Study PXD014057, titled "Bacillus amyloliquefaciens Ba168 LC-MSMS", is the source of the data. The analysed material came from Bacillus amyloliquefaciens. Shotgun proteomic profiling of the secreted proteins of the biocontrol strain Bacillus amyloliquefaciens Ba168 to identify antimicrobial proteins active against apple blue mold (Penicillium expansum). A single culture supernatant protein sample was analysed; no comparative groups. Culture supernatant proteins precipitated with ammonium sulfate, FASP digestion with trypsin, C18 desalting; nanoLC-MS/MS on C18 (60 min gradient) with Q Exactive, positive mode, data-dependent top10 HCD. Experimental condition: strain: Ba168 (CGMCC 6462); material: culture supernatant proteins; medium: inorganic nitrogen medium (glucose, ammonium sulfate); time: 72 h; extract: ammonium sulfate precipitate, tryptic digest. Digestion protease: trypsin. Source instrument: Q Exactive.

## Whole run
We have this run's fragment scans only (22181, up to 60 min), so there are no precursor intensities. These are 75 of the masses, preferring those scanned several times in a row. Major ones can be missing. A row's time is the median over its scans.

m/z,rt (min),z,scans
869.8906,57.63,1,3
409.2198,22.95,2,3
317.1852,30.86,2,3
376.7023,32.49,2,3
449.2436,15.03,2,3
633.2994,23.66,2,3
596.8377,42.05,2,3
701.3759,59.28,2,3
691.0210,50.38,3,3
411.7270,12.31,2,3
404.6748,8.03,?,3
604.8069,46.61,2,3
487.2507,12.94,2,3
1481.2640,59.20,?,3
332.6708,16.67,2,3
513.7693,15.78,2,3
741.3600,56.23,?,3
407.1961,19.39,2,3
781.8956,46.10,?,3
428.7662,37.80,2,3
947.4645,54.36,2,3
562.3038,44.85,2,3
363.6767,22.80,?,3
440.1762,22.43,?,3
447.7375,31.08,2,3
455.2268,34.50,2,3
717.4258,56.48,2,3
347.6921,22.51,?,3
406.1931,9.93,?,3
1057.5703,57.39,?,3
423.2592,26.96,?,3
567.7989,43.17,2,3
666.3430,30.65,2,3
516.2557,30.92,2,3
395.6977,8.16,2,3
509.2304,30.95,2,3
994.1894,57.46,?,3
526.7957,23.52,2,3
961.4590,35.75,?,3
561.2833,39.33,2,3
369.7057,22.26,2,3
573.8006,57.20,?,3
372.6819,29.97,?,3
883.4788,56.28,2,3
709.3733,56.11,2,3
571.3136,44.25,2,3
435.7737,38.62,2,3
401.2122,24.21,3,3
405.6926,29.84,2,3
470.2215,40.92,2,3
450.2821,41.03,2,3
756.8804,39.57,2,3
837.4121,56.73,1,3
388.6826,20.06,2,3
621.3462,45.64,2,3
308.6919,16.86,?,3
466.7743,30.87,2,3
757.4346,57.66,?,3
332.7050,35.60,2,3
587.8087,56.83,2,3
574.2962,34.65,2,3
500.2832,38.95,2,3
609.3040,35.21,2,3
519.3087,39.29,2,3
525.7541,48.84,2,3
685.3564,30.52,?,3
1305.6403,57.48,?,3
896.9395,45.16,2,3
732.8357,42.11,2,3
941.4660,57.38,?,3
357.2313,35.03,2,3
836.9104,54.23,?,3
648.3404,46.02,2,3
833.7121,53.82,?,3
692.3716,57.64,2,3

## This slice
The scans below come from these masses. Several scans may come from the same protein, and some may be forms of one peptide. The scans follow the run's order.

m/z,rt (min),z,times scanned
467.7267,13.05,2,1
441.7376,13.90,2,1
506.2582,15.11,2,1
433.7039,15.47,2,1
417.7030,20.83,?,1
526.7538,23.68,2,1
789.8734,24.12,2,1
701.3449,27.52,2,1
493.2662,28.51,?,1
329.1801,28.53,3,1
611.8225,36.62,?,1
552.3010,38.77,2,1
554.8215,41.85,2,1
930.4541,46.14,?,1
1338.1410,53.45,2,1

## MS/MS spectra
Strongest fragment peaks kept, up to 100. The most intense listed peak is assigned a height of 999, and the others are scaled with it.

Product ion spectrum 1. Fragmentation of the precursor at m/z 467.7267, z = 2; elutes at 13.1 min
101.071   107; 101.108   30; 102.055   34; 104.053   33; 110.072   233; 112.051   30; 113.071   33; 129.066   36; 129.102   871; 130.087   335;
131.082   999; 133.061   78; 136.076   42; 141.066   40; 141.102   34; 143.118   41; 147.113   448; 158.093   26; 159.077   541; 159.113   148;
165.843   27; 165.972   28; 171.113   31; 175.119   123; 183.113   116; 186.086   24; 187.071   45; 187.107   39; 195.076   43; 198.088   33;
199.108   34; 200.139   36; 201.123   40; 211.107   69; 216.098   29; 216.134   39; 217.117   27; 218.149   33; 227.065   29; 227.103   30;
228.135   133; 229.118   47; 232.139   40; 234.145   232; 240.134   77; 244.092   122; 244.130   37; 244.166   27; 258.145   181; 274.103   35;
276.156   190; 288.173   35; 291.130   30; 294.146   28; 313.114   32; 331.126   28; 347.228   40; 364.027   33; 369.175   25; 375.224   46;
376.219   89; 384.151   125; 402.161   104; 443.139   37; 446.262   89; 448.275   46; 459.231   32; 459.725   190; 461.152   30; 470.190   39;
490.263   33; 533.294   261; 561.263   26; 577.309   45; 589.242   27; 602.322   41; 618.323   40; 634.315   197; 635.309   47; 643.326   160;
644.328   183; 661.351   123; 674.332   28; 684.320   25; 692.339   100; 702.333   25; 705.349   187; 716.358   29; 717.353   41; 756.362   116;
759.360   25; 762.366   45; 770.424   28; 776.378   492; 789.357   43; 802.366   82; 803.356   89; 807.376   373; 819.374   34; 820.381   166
Assignment: SADQSAVEK 0.99
From: LytTR family transcriptional regulator (BKP66_08795, A0AAP7N7M6)
Peak assignments:
147.113  y1
276.156  y2
375.224  y3
446.262  y4
533.294  y5
661.351  y6
776.378  y7
159.077  b2
274.103  b3
402.161  b4
129.102  y1-H2O
130.087  y1-NH3
258.145  y2-H2O
644.328  y6-NH3
141.066  b2-H2O
384.151  b4-H2O
131.082  a2
143.118  int(AV-CO)
171.113  int(AV)
187.071  int(AD)
198.088  int(QS-H2O)
201.123  int(VE-CO)
211.107  int(VE-H2O)
216.098  int(QS)
229.118  int(VE)
244.092  int(DQ)
313.114  int(DQS-H2O)
331.126  int(DQS)
101.071  Imm-Q
101.108  Imm-K
102.055  Imm-E

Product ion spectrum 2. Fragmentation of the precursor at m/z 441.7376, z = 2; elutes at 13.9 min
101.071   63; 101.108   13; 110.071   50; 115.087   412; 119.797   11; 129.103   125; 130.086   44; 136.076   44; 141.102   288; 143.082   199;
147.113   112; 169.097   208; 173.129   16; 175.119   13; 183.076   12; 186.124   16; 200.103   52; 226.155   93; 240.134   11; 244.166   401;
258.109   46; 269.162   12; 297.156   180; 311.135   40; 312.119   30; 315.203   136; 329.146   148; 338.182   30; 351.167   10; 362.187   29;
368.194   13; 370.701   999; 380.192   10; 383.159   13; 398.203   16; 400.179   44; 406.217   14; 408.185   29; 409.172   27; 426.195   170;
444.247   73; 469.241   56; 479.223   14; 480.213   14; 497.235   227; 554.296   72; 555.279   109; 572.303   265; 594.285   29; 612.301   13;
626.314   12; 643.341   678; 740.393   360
Assignment: AAPAQEAPK 0.99
From: Biotin carboxyl carrier protein of acetyl-CoA carboxylase (accB, A0AAP3YBD2)
Peak assignments:
147.113  y1
244.166  y2
315.203  y3
444.247  y4
572.303  y5
643.341  y6
740.393  y7
370.701  y7²⁺
406.217  y8²⁺
143.082  b2
240.134  b3
129.103  y1-H2O
130.086  y1-NH3
226.155  y2-H2O
554.296  y5-H2O
555.279  y5-NH3
626.314  y6-NH3
362.187  y7-NH3²⁺
115.087  a2
141.102  int(AP-CO)
169.097  int(AP)
200.103  int(AQ)
258.109  int(QE)
297.156  int(PAQ)
311.135  int(AQE-H2O)
329.146  int(AQE)
368.194  int(APAQ)
400.179  int(AQEA)
426.195  int(PAQE)
497.235  int(PAQEA)
594.285  int(PAQEAP)
101.071  Imm-Q
101.108  Imm-K

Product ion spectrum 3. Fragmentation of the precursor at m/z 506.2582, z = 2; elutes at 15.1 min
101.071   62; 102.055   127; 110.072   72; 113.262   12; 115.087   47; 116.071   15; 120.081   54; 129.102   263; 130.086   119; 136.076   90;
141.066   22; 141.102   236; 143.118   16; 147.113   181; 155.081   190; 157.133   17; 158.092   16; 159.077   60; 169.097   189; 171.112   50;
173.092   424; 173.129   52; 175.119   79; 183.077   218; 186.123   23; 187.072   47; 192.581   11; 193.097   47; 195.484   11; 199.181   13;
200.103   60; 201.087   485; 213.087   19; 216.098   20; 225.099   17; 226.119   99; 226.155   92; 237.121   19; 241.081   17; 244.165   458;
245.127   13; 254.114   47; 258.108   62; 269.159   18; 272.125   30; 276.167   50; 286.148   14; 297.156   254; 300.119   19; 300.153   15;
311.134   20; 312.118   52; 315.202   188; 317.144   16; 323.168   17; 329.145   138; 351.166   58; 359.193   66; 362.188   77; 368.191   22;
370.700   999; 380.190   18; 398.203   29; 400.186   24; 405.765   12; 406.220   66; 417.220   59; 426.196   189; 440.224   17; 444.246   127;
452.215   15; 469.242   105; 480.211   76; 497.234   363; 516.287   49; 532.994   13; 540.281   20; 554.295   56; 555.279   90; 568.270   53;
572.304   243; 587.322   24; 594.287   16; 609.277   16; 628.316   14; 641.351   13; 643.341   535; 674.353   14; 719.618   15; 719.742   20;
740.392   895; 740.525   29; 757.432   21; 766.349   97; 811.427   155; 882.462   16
Compared with scan 2, the neutral mass is about 129.04 Da heavier. Shared peaks include scan 2's y2, y3, y4, y5, y6, y7, y7²⁺ and y8²⁺. Shifted by that mass: scan 2's b2 to 272.125 (b3 here).
Assignment: EAAPAQEAPK 0.99
From: Biotin carboxyl carrier protein of acetyl-CoA carboxylase (accB, A0AAP3YBD2)
Peak assignments:
147.113  y1
244.165  y2
315.202  y3
444.246  y4
572.304  y5
643.341  y6
740.392  y7
370.700  y7²⁺
811.427  y8
406.220  y8²⁺
882.462  y9
201.087  b2
272.125  b3
568.270  b6
129.102  y1-H2O
130.086  y1-NH3
226.155  y2-H2O
554.295  y5-H2O
555.279  y5-NH3
362.188  y7-NH3²⁺
183.077  b2-H2O
254.114  b3-H2O
351.166  b4-H2O
102.055  a1
173.092  a2
540.281  a6
141.102  int(AP-CO)
169.097  int(AP)
200.103  int(AQ)
258.108  int(QE)
297.156  int(PAQ)
311.134  int(AQE-H2O)
329.145  int(AQE)
368.191  int(APAQ)
426.196  int(PAQE)
497.234  int(PAQEA)
594.287  int(PAQEAP)
101.071  Imm-Q

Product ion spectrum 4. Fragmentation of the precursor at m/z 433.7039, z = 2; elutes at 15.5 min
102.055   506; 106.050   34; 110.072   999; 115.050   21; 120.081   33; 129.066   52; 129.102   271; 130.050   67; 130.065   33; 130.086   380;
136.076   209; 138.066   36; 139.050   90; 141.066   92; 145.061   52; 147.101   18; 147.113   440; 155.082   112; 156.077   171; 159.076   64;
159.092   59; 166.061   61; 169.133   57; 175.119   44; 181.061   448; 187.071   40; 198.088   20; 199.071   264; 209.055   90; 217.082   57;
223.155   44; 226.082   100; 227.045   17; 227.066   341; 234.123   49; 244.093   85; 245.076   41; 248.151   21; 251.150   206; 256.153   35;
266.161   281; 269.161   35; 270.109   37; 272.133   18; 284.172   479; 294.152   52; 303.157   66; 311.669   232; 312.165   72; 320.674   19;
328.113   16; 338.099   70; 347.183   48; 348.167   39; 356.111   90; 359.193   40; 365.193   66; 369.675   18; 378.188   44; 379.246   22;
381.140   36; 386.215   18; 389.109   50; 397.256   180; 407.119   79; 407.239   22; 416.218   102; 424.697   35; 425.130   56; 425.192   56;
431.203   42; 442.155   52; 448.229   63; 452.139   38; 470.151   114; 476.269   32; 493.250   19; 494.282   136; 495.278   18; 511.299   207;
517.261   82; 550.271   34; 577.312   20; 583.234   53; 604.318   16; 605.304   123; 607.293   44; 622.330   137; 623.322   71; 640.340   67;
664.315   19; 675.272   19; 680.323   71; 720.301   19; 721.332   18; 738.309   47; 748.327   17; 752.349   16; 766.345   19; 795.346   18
Assignment: (pyro)-QDENLHK 0.99
From: Biotin carboxyl carrier protein of acetyl-CoA carboxylase (accB, A0AAP3YBD2)
Peak assignments:
147.113  y1
284.172  y2
397.256  y3
511.299  y4
256.153  y4²⁺
640.340  y5
320.674  y5²⁺
378.188  y6²⁺
227.066  b2
356.111  b3
470.151  b4
583.234  b5
720.301  b6
129.102  y1-H2O
130.086  y1-NH3
266.161  y2-H2O
379.246  y3-H2O
622.330  y5-H2O
311.669  y5-H2O²⁺
312.165  y5-NH3²⁺
369.675  y6-NH3²⁺
209.055  b2-H2O
338.099  b3-H2O
452.139  b4-H2O
199.071  a2
328.113  a3
442.155  a4
424.697  prec-H2O²⁺
425.192  prec-NH3²⁺
217.082  int(DE-CO)
223.155  int(LH-CO)
226.082  int(EN-H2O)
244.093  int(EN)
245.076  int(DE)
251.150  int(LH)
365.193  int(NLH)
102.055  Imm-E
110.072  Imm-H

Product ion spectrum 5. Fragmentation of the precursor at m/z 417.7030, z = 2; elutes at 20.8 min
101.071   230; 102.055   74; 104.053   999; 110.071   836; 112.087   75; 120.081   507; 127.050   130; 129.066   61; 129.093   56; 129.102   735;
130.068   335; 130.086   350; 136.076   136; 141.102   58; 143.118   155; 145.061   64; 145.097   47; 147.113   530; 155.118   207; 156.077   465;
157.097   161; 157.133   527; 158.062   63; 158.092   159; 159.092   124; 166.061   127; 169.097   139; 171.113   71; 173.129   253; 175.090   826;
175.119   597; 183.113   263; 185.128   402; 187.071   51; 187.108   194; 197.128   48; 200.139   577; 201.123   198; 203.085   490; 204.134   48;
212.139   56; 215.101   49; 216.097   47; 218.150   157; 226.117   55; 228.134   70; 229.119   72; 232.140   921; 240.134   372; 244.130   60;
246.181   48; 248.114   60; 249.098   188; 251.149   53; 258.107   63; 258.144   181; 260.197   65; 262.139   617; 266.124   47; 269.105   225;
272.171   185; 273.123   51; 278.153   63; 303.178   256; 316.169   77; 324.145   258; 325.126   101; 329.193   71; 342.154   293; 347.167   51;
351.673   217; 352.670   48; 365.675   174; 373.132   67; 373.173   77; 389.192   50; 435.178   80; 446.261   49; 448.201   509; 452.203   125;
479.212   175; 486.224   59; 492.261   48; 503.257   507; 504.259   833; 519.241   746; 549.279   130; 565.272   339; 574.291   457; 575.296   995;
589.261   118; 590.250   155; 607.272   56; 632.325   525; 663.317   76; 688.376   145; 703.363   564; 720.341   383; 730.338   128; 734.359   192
Assignment: MALAGEDK 0.90
From: Bifunctional homocysteine S-methyltransferase/methylenetetrahydrofolate reductase (PV946_11055, A0AAP4DII1)
Peak assignments:
147.113  y1
262.139  y2
448.201  y4
519.241  y5
632.325  y6
703.363  y7
203.085  b2
316.169  b3
129.102  y1-H2O
130.086  y1-NH3
244.130  y2-H2O
373.173  y3-H2O
175.090  a2
258.107  int(AGE)
373.132  int(AGED)
102.055  Imm-E
104.053  Imm-M
Probably co-isolated: LGNGYGPR/2 at m/z 417.22, with b2 171.113, y1 175.119, y2 272.171, y3 329.193, y5 549.279, y6 663.317, y7 720.341

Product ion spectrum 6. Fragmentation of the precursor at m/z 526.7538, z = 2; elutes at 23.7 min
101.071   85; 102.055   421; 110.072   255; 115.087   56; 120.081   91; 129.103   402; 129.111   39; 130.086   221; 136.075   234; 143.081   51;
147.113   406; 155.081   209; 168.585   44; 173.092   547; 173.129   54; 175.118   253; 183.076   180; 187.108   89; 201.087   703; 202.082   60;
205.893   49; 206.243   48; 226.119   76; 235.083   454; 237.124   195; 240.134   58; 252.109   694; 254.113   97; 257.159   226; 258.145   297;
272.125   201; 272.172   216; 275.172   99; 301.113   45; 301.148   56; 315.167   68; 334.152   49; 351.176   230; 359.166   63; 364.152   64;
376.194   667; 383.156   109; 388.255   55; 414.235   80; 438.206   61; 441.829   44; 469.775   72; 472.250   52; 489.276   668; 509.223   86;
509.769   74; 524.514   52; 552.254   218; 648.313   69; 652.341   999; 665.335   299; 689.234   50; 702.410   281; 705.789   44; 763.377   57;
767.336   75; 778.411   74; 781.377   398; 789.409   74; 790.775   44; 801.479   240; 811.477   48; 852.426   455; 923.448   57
Assignment: EAAEYISNR 0.99
From: LytTR family transcriptional regulator (BKP66_08795, A0AAP7N7M6)
Peak assignments:
175.118  y1
376.194  y3
489.276  y4
652.341  y5
781.377  y6
852.426  y7
923.448  y8
201.087  b2
272.125  b3
359.166  y3-NH3
472.250  y4-NH3
763.377  y6-H2O
183.076  b2-H2O
254.113  b3-H2O
383.156  b4-H2O
102.055  a1
173.092  a2
115.087  int(AA-CO)
143.081  int(AA)
202.082  int(SN)
315.167  int(ISN)
364.152  int(AEY)
136.075  Imm-Y
Probably co-isolated: NHVSNILQK/2 at m/z 526.80, with y1 147.113, b2 252.109, y2 275.172, b3 351.176, y3 388.255, b4 438.206, b5 552.254, b6 665.335, y6 702.410, y7 801.479

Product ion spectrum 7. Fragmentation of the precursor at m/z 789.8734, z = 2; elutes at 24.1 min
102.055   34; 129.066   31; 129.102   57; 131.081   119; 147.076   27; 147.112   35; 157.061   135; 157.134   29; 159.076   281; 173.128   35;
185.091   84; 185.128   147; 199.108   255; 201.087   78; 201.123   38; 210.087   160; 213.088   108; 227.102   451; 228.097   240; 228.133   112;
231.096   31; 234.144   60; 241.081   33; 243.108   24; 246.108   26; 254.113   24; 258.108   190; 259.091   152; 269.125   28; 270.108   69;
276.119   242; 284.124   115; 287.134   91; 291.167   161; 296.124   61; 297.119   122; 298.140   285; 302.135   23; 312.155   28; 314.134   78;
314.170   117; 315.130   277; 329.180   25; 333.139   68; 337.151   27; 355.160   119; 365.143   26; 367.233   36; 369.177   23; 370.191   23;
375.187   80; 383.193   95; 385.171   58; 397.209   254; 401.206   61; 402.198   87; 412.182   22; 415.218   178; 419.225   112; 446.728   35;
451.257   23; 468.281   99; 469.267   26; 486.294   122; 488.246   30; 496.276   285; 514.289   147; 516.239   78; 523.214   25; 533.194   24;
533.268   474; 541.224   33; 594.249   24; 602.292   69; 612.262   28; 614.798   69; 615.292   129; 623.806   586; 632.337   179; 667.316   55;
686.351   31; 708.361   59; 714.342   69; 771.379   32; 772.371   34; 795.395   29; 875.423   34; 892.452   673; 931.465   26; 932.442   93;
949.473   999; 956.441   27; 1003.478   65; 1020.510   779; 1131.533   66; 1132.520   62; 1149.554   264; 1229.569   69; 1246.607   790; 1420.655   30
Assignment: ASSSPEAGPYVNQGSK 0.99
From: Biotin carboxyl carrier protein of acetyl-CoA carboxylase (accB, A0AAP3YBD2)
Peak assignments:
147.112  y1
234.144  y2
291.167  y3
419.225  y4
533.268  y5
632.337  y6
795.395  y7
892.452  y8
446.728  y8²⁺
949.473  y9
1020.510  y10
1149.554  y11
1246.607  y12
623.806  y12²⁺
667.316  y13²⁺
159.076  b2
246.108  b3
333.139  b4
129.102  y1-H2O
402.198  y4-NH3
516.239  y5-NH3
875.423  y8-NH3
931.465  y9-H2O
932.442  y9-NH3
1003.478  y10-NH3
1131.533  y11-H2O
1132.520  y11-NH3
1229.569  y12-NH3
614.798  y12-H2O²⁺
615.292  y12-NH3²⁺
228.097  b3-H2O
315.130  b4-H2O
412.182  b5-H2O
541.224  b6-H2O
612.262  b7-H2O
131.081  a2
129.066  int(AG)
185.091  int(SP)
199.108  int(PE-CO)
201.087  int(EA)
227.102  int(PE)
243.108  int(NQ)
258.108  int(EAG)
296.124  int(SPE-H2O)
298.140  int(PEA)
314.134  int(SPE)
355.160  int(PEAG)
385.171  int(SPEA)
602.292  int(PYVNQ)
102.055  Imm-E

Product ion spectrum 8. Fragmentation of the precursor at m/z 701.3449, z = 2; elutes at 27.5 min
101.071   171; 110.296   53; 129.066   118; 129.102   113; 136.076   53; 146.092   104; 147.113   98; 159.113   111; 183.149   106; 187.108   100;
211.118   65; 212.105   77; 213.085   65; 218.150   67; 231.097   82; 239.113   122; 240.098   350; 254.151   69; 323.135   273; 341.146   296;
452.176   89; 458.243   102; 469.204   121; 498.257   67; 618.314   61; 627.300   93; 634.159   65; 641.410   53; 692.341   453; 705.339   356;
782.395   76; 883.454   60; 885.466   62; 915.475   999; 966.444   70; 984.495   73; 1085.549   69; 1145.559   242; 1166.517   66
Assignment: QQTEPLSAEEAAK 0.99
From: Response regulator (PV946_15795, A0A9Q3LLJ2)
Peak assignments:
147.113  y1
218.150  y2
618.314  y6
705.339  y7
915.475  y9
458.243  y9²⁺
1145.559  y11
129.102  y1-H2O
239.113  b2-H2O
240.098  b2-NH3
341.146  b3-NH3
469.204  b4-H2O
966.444  b9-H2O
1166.517  b11-H2O
101.071  a1
692.341  prec-H2O²⁺
213.085  int(TE-H2O)
231.097  int(TE)
498.257  int(PLSAE)
627.300  int(PLSAEE)

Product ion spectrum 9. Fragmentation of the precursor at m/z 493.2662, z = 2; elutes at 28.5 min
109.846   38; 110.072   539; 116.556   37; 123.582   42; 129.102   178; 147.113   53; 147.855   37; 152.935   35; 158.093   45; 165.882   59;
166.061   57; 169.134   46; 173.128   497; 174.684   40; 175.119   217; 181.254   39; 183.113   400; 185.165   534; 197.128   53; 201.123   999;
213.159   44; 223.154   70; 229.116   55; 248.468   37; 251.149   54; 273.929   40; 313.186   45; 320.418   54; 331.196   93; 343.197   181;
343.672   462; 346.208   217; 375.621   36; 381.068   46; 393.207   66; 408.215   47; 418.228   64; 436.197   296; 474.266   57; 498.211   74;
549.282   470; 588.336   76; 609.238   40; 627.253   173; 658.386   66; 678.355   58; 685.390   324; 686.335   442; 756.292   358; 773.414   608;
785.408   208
Assignment: SLVHITC(cam)R 0.98
From: Bifunctional homocysteine S-methyltransferase/methylenetetrahydrofolate reductase (PV946_11055, A0AAP4DII1)
Peak assignments:
175.119  y1
436.197  y3
549.282  y4
686.335  y5
343.672  y5²⁺
785.408  y6
393.207  y6²⁺
201.123  b2
158.093  y1-NH3
183.113  b2-H2O
173.128  a2
185.165  int(LV-CO)
213.159  int(LV)
223.154  int(HI-CO)
251.149  int(HI)
110.072  Imm-H

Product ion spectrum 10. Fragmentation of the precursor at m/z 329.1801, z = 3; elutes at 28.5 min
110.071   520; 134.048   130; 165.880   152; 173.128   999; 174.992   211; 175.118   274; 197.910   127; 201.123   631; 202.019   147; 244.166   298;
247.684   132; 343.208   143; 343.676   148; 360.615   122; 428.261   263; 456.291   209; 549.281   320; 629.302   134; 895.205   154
Same neutral mass as scan 9, in a different charge state and at about the same time. Recurring here: that scan's b2, y1, y4 and y5²⁺.
Assignment: SLVHITC(cam)R 0.98
From: Bifunctional homocysteine S-methyltransferase/methylenetetrahydrofolate reductase (PV946_11055, A0AAP4DII1)
Peak assignments:
175.118  y1
549.281  y4
343.676  y5²⁺
201.123  b2
173.128  a2
110.071  Imm-H

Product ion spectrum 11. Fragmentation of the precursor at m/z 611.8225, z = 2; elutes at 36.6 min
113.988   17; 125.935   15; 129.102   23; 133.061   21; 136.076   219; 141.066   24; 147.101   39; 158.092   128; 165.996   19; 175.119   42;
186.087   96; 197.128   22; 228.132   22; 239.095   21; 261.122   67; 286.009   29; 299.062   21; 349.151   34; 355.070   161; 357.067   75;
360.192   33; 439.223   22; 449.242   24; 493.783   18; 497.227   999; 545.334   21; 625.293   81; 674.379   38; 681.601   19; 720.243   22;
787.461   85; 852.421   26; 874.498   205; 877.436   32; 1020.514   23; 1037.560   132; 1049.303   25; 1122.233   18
Assignment: NAYSLEEIKR 0.99
From: Bifunctional homocysteine S-methyltransferase/methylenetetrahydrofolate reductase (PV946_11055, A0AAP4DII1)
Peak assignments:
175.119  y1
545.334  y4
674.379  y5
787.461  y6
874.498  y7
1037.560  y8
186.087  b2
349.151  b3
158.092  a2
136.076  Imm-Y

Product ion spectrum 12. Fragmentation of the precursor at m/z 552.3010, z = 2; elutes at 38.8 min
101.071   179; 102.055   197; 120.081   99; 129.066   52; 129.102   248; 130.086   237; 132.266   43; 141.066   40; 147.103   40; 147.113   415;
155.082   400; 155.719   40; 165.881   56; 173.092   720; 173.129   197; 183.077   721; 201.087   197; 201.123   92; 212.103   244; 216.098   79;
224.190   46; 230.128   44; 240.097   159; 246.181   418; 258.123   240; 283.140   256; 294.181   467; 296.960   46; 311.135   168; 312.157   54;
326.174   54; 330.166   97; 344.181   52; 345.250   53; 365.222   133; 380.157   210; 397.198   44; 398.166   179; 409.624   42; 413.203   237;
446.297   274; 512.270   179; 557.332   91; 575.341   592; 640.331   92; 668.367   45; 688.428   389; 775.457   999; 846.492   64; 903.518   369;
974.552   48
Assignment: EAGASLETVVK 0.99
From: Reactive intermediate/imine deaminase (BKP66_19245, A0A0D7XM93)
Peak assignments:
147.113  y1
246.181  y2
345.250  y3
446.297  y4
575.341  y5
688.428  y6
775.457  y7
846.492  y8
903.518  y9
974.552  y10
201.087  b2
129.102  y1-H2O
130.086  y1-NH3
557.332  y5-H2O
183.077  b2-H2O
240.097  b3-H2O
311.135  b4-H2O
398.166  b5-H2O
102.055  a1
173.092  a2
101.071  int(AG-CO)
129.066  int(AG)
173.129  int(SL-CO)
201.123  int(SL)
216.098  int(GAS)
312.157  int(SLE-H2O)
326.174  int(LET-H2O)
330.166  int(SLE)
344.181  int(LET)

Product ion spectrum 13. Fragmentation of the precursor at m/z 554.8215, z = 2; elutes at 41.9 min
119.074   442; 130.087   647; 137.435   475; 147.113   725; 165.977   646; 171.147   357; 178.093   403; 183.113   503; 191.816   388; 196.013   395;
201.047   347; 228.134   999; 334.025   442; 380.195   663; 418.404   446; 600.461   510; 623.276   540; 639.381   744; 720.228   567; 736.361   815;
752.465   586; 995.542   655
Assignment: INEIHELIK 0.95
From: Biotin carboxyl carrier protein of acetyl-CoA carboxylase (accB, A0AAP3YBD2)
Peak assignments:
147.113  y1
639.381  y5
752.465  y6
995.542  y8
228.134  b2
736.361  b6
130.087  y1-NH3
380.195  int(EIH)

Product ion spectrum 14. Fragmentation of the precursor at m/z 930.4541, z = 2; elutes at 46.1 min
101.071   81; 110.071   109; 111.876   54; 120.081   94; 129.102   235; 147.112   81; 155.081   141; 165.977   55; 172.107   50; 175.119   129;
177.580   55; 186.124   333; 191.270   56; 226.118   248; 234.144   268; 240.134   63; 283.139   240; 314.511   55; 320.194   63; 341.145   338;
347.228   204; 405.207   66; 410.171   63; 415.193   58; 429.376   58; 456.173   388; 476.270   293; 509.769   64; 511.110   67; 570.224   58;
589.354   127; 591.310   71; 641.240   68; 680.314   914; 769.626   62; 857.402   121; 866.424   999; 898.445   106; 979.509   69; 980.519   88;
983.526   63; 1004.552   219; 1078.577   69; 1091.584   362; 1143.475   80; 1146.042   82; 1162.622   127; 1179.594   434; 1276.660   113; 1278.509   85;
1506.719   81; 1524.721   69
Assignment: GAPGADDNASGTSAVLEISK 0.99
From: LytTR family transcriptional regulator (BKP66_08795, A0AAP7N7M6)
Peak assignments:
147.112  y1
234.144  y2
347.228  y3
476.270  y4
589.354  y5
1004.552  y10
1091.584  y11
1162.622  y12
1276.660  y13
1506.719  y15
866.424  y18²⁺
226.118  b3
283.139  b4
129.102  y1-H2O
101.071  a2
155.081  int(PG)
341.145  int(PGAD)
456.173  int(PGADD)

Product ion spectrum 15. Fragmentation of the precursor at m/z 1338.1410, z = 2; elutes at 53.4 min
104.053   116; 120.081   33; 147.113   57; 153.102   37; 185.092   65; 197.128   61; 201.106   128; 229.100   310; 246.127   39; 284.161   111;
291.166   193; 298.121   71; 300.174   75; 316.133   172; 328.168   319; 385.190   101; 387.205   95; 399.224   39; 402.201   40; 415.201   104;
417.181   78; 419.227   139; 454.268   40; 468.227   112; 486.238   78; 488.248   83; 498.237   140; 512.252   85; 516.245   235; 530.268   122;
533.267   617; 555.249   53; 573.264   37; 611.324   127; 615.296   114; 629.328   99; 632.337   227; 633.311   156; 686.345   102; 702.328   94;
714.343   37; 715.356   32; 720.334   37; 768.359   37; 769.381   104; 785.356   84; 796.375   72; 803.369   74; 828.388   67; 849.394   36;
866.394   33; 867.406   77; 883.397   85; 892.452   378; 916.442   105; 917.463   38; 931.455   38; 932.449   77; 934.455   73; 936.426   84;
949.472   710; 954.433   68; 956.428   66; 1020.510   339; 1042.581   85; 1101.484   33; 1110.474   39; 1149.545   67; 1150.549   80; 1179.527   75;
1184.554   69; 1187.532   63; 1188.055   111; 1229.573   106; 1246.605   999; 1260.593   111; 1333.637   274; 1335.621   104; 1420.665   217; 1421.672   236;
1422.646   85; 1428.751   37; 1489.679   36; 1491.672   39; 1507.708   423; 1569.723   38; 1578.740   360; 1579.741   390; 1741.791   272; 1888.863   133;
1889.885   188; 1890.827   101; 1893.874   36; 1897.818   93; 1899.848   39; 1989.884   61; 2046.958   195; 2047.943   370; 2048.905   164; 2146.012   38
Compared with scan 7, this peptide measures about 1096.54 Da heavier. Recurring here: scan 7's y4, y5, y6, y8, y9, y10, y11 and y12.
Assignment: ITSPMVGTFYASSSPEAGPYVNQGSK 0.99
From: Biotin carboxyl carrier protein of acetyl-CoA carboxylase (accB, A0AAP3YBD2)
Peak assignments:
147.113  y1
291.166  y3
419.227  y4
533.267  y5
632.337  y6
892.452  y8
949.472  y9
1020.510  y10
1149.545  y11
1246.605  y12
1333.637  y13
1420.665  y14
1507.708  y15
1578.740  y16
1741.791  y17
1888.863  y18
1989.884  y19
2046.958  y20
2146.012  y21
1187.532  y23²⁺
399.224  b4
530.268  b5
629.328  b6
686.345  b7
934.455  b9
402.201  y4-NH3
516.245  y5-NH3
931.455  y9-H2O
932.449  y9-NH3
1229.573  y12-NH3
702.328  y14-NH3²⁺
1489.679  y15-H2O
936.426  y18-NH3²⁺
197.128  b2-H2O
284.161  b3-H2O
512.252  b5-H2O
611.324  b6-H2O
769.381  b8-H2O
916.442  b9-H2O
1150.549  b11-H2O
185.092  int(SP)
201.106  int(PM-CO)
229.100  int(PM)
298.121  int(SPM-H2O)
316.133  int(SPM)
328.168  int(PMV)
385.190  int(PMVG)
415.201  int(SPMV)
417.181  int(TSPM)
486.238  int(PMVGT)
104.053  Imm-M
120.081  Imm-F
1421.672  y14+i
1579.741  y16+i

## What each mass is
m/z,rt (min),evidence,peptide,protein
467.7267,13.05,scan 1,SADQSAVEK,LytTR family transcriptional regulator (A0AAP7N7M6)
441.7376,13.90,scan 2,AAPAQEAPK,accB
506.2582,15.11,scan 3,EAAPAQEAPK,accB
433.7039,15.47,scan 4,(pyro)-QDENLHK,accB
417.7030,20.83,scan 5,MALAGEDK,Bifunctional homocysteine S-methyltransferase/methylenetetrahydrofolate reductase (A0AAP4DII1)
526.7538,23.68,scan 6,EAAEYISNR,LytTR family transcriptional regulator (A0AAP7N7M6)
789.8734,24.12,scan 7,ASSSPEAGPYVNQGSK,accB
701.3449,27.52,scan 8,QQTEPLSAEEAAK,Response regulator (A0A9Q3LLJ2)
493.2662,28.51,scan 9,SLVHITC(cam)R,Bifunctional homocysteine S-methyltransferase/methylenetetrahydrofolate reductase (A0AAP4DII1)
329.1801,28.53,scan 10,SLVHITC(cam)R,Bifunctional homocysteine S-methyltransferase/methylenetetrahydrofolate reductase (A0AAP4DII1)
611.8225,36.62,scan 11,NAYSLEEIKR,Bifunctional homocysteine S-methyltransferase/methylenetetrahydrofolate reductase (A0AAP4DII1)
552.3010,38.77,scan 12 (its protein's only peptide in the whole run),EAGASLETVVK,Reactive intermediate/imine deaminase (A0A0D7XM93) (rests on one peptide)
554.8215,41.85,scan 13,INEIHELIK,accB
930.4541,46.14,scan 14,GAPGADDNASGTSAVLEISK,LytTR family transcriptional regulator (A0AAP7N7M6)
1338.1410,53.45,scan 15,ITSPMVGTFYASSSPEAGPYVNQGSK,accB

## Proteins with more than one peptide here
- Scans 1, 6 and 14: 3 peptides of LytTR family transcriptional regulator (BKP66_08795, A0AAP7N7M6). These scans cover residues 65-73, 107-115 and 250-269 of its 426 residues.
- Scans 2, 3, 4, 7, 13 and 15: 6 peptides of Biotin carboxyl carrier protein of acetyl-CoA carboxylase (accB, A0AAP3YBD2). These scans cover residues 4-12 and 67-109 of its 159 residues.
- Scans 5, 9, 10 and 11: 3 peptides of Bifunctional homocysteine S-methyltransferase/methylenetetrahydrofolate reductase (PV946_11055, A0AAP4DII1). These scans cover residues 111-120, 380-387 and 549-556 of its 613 residues.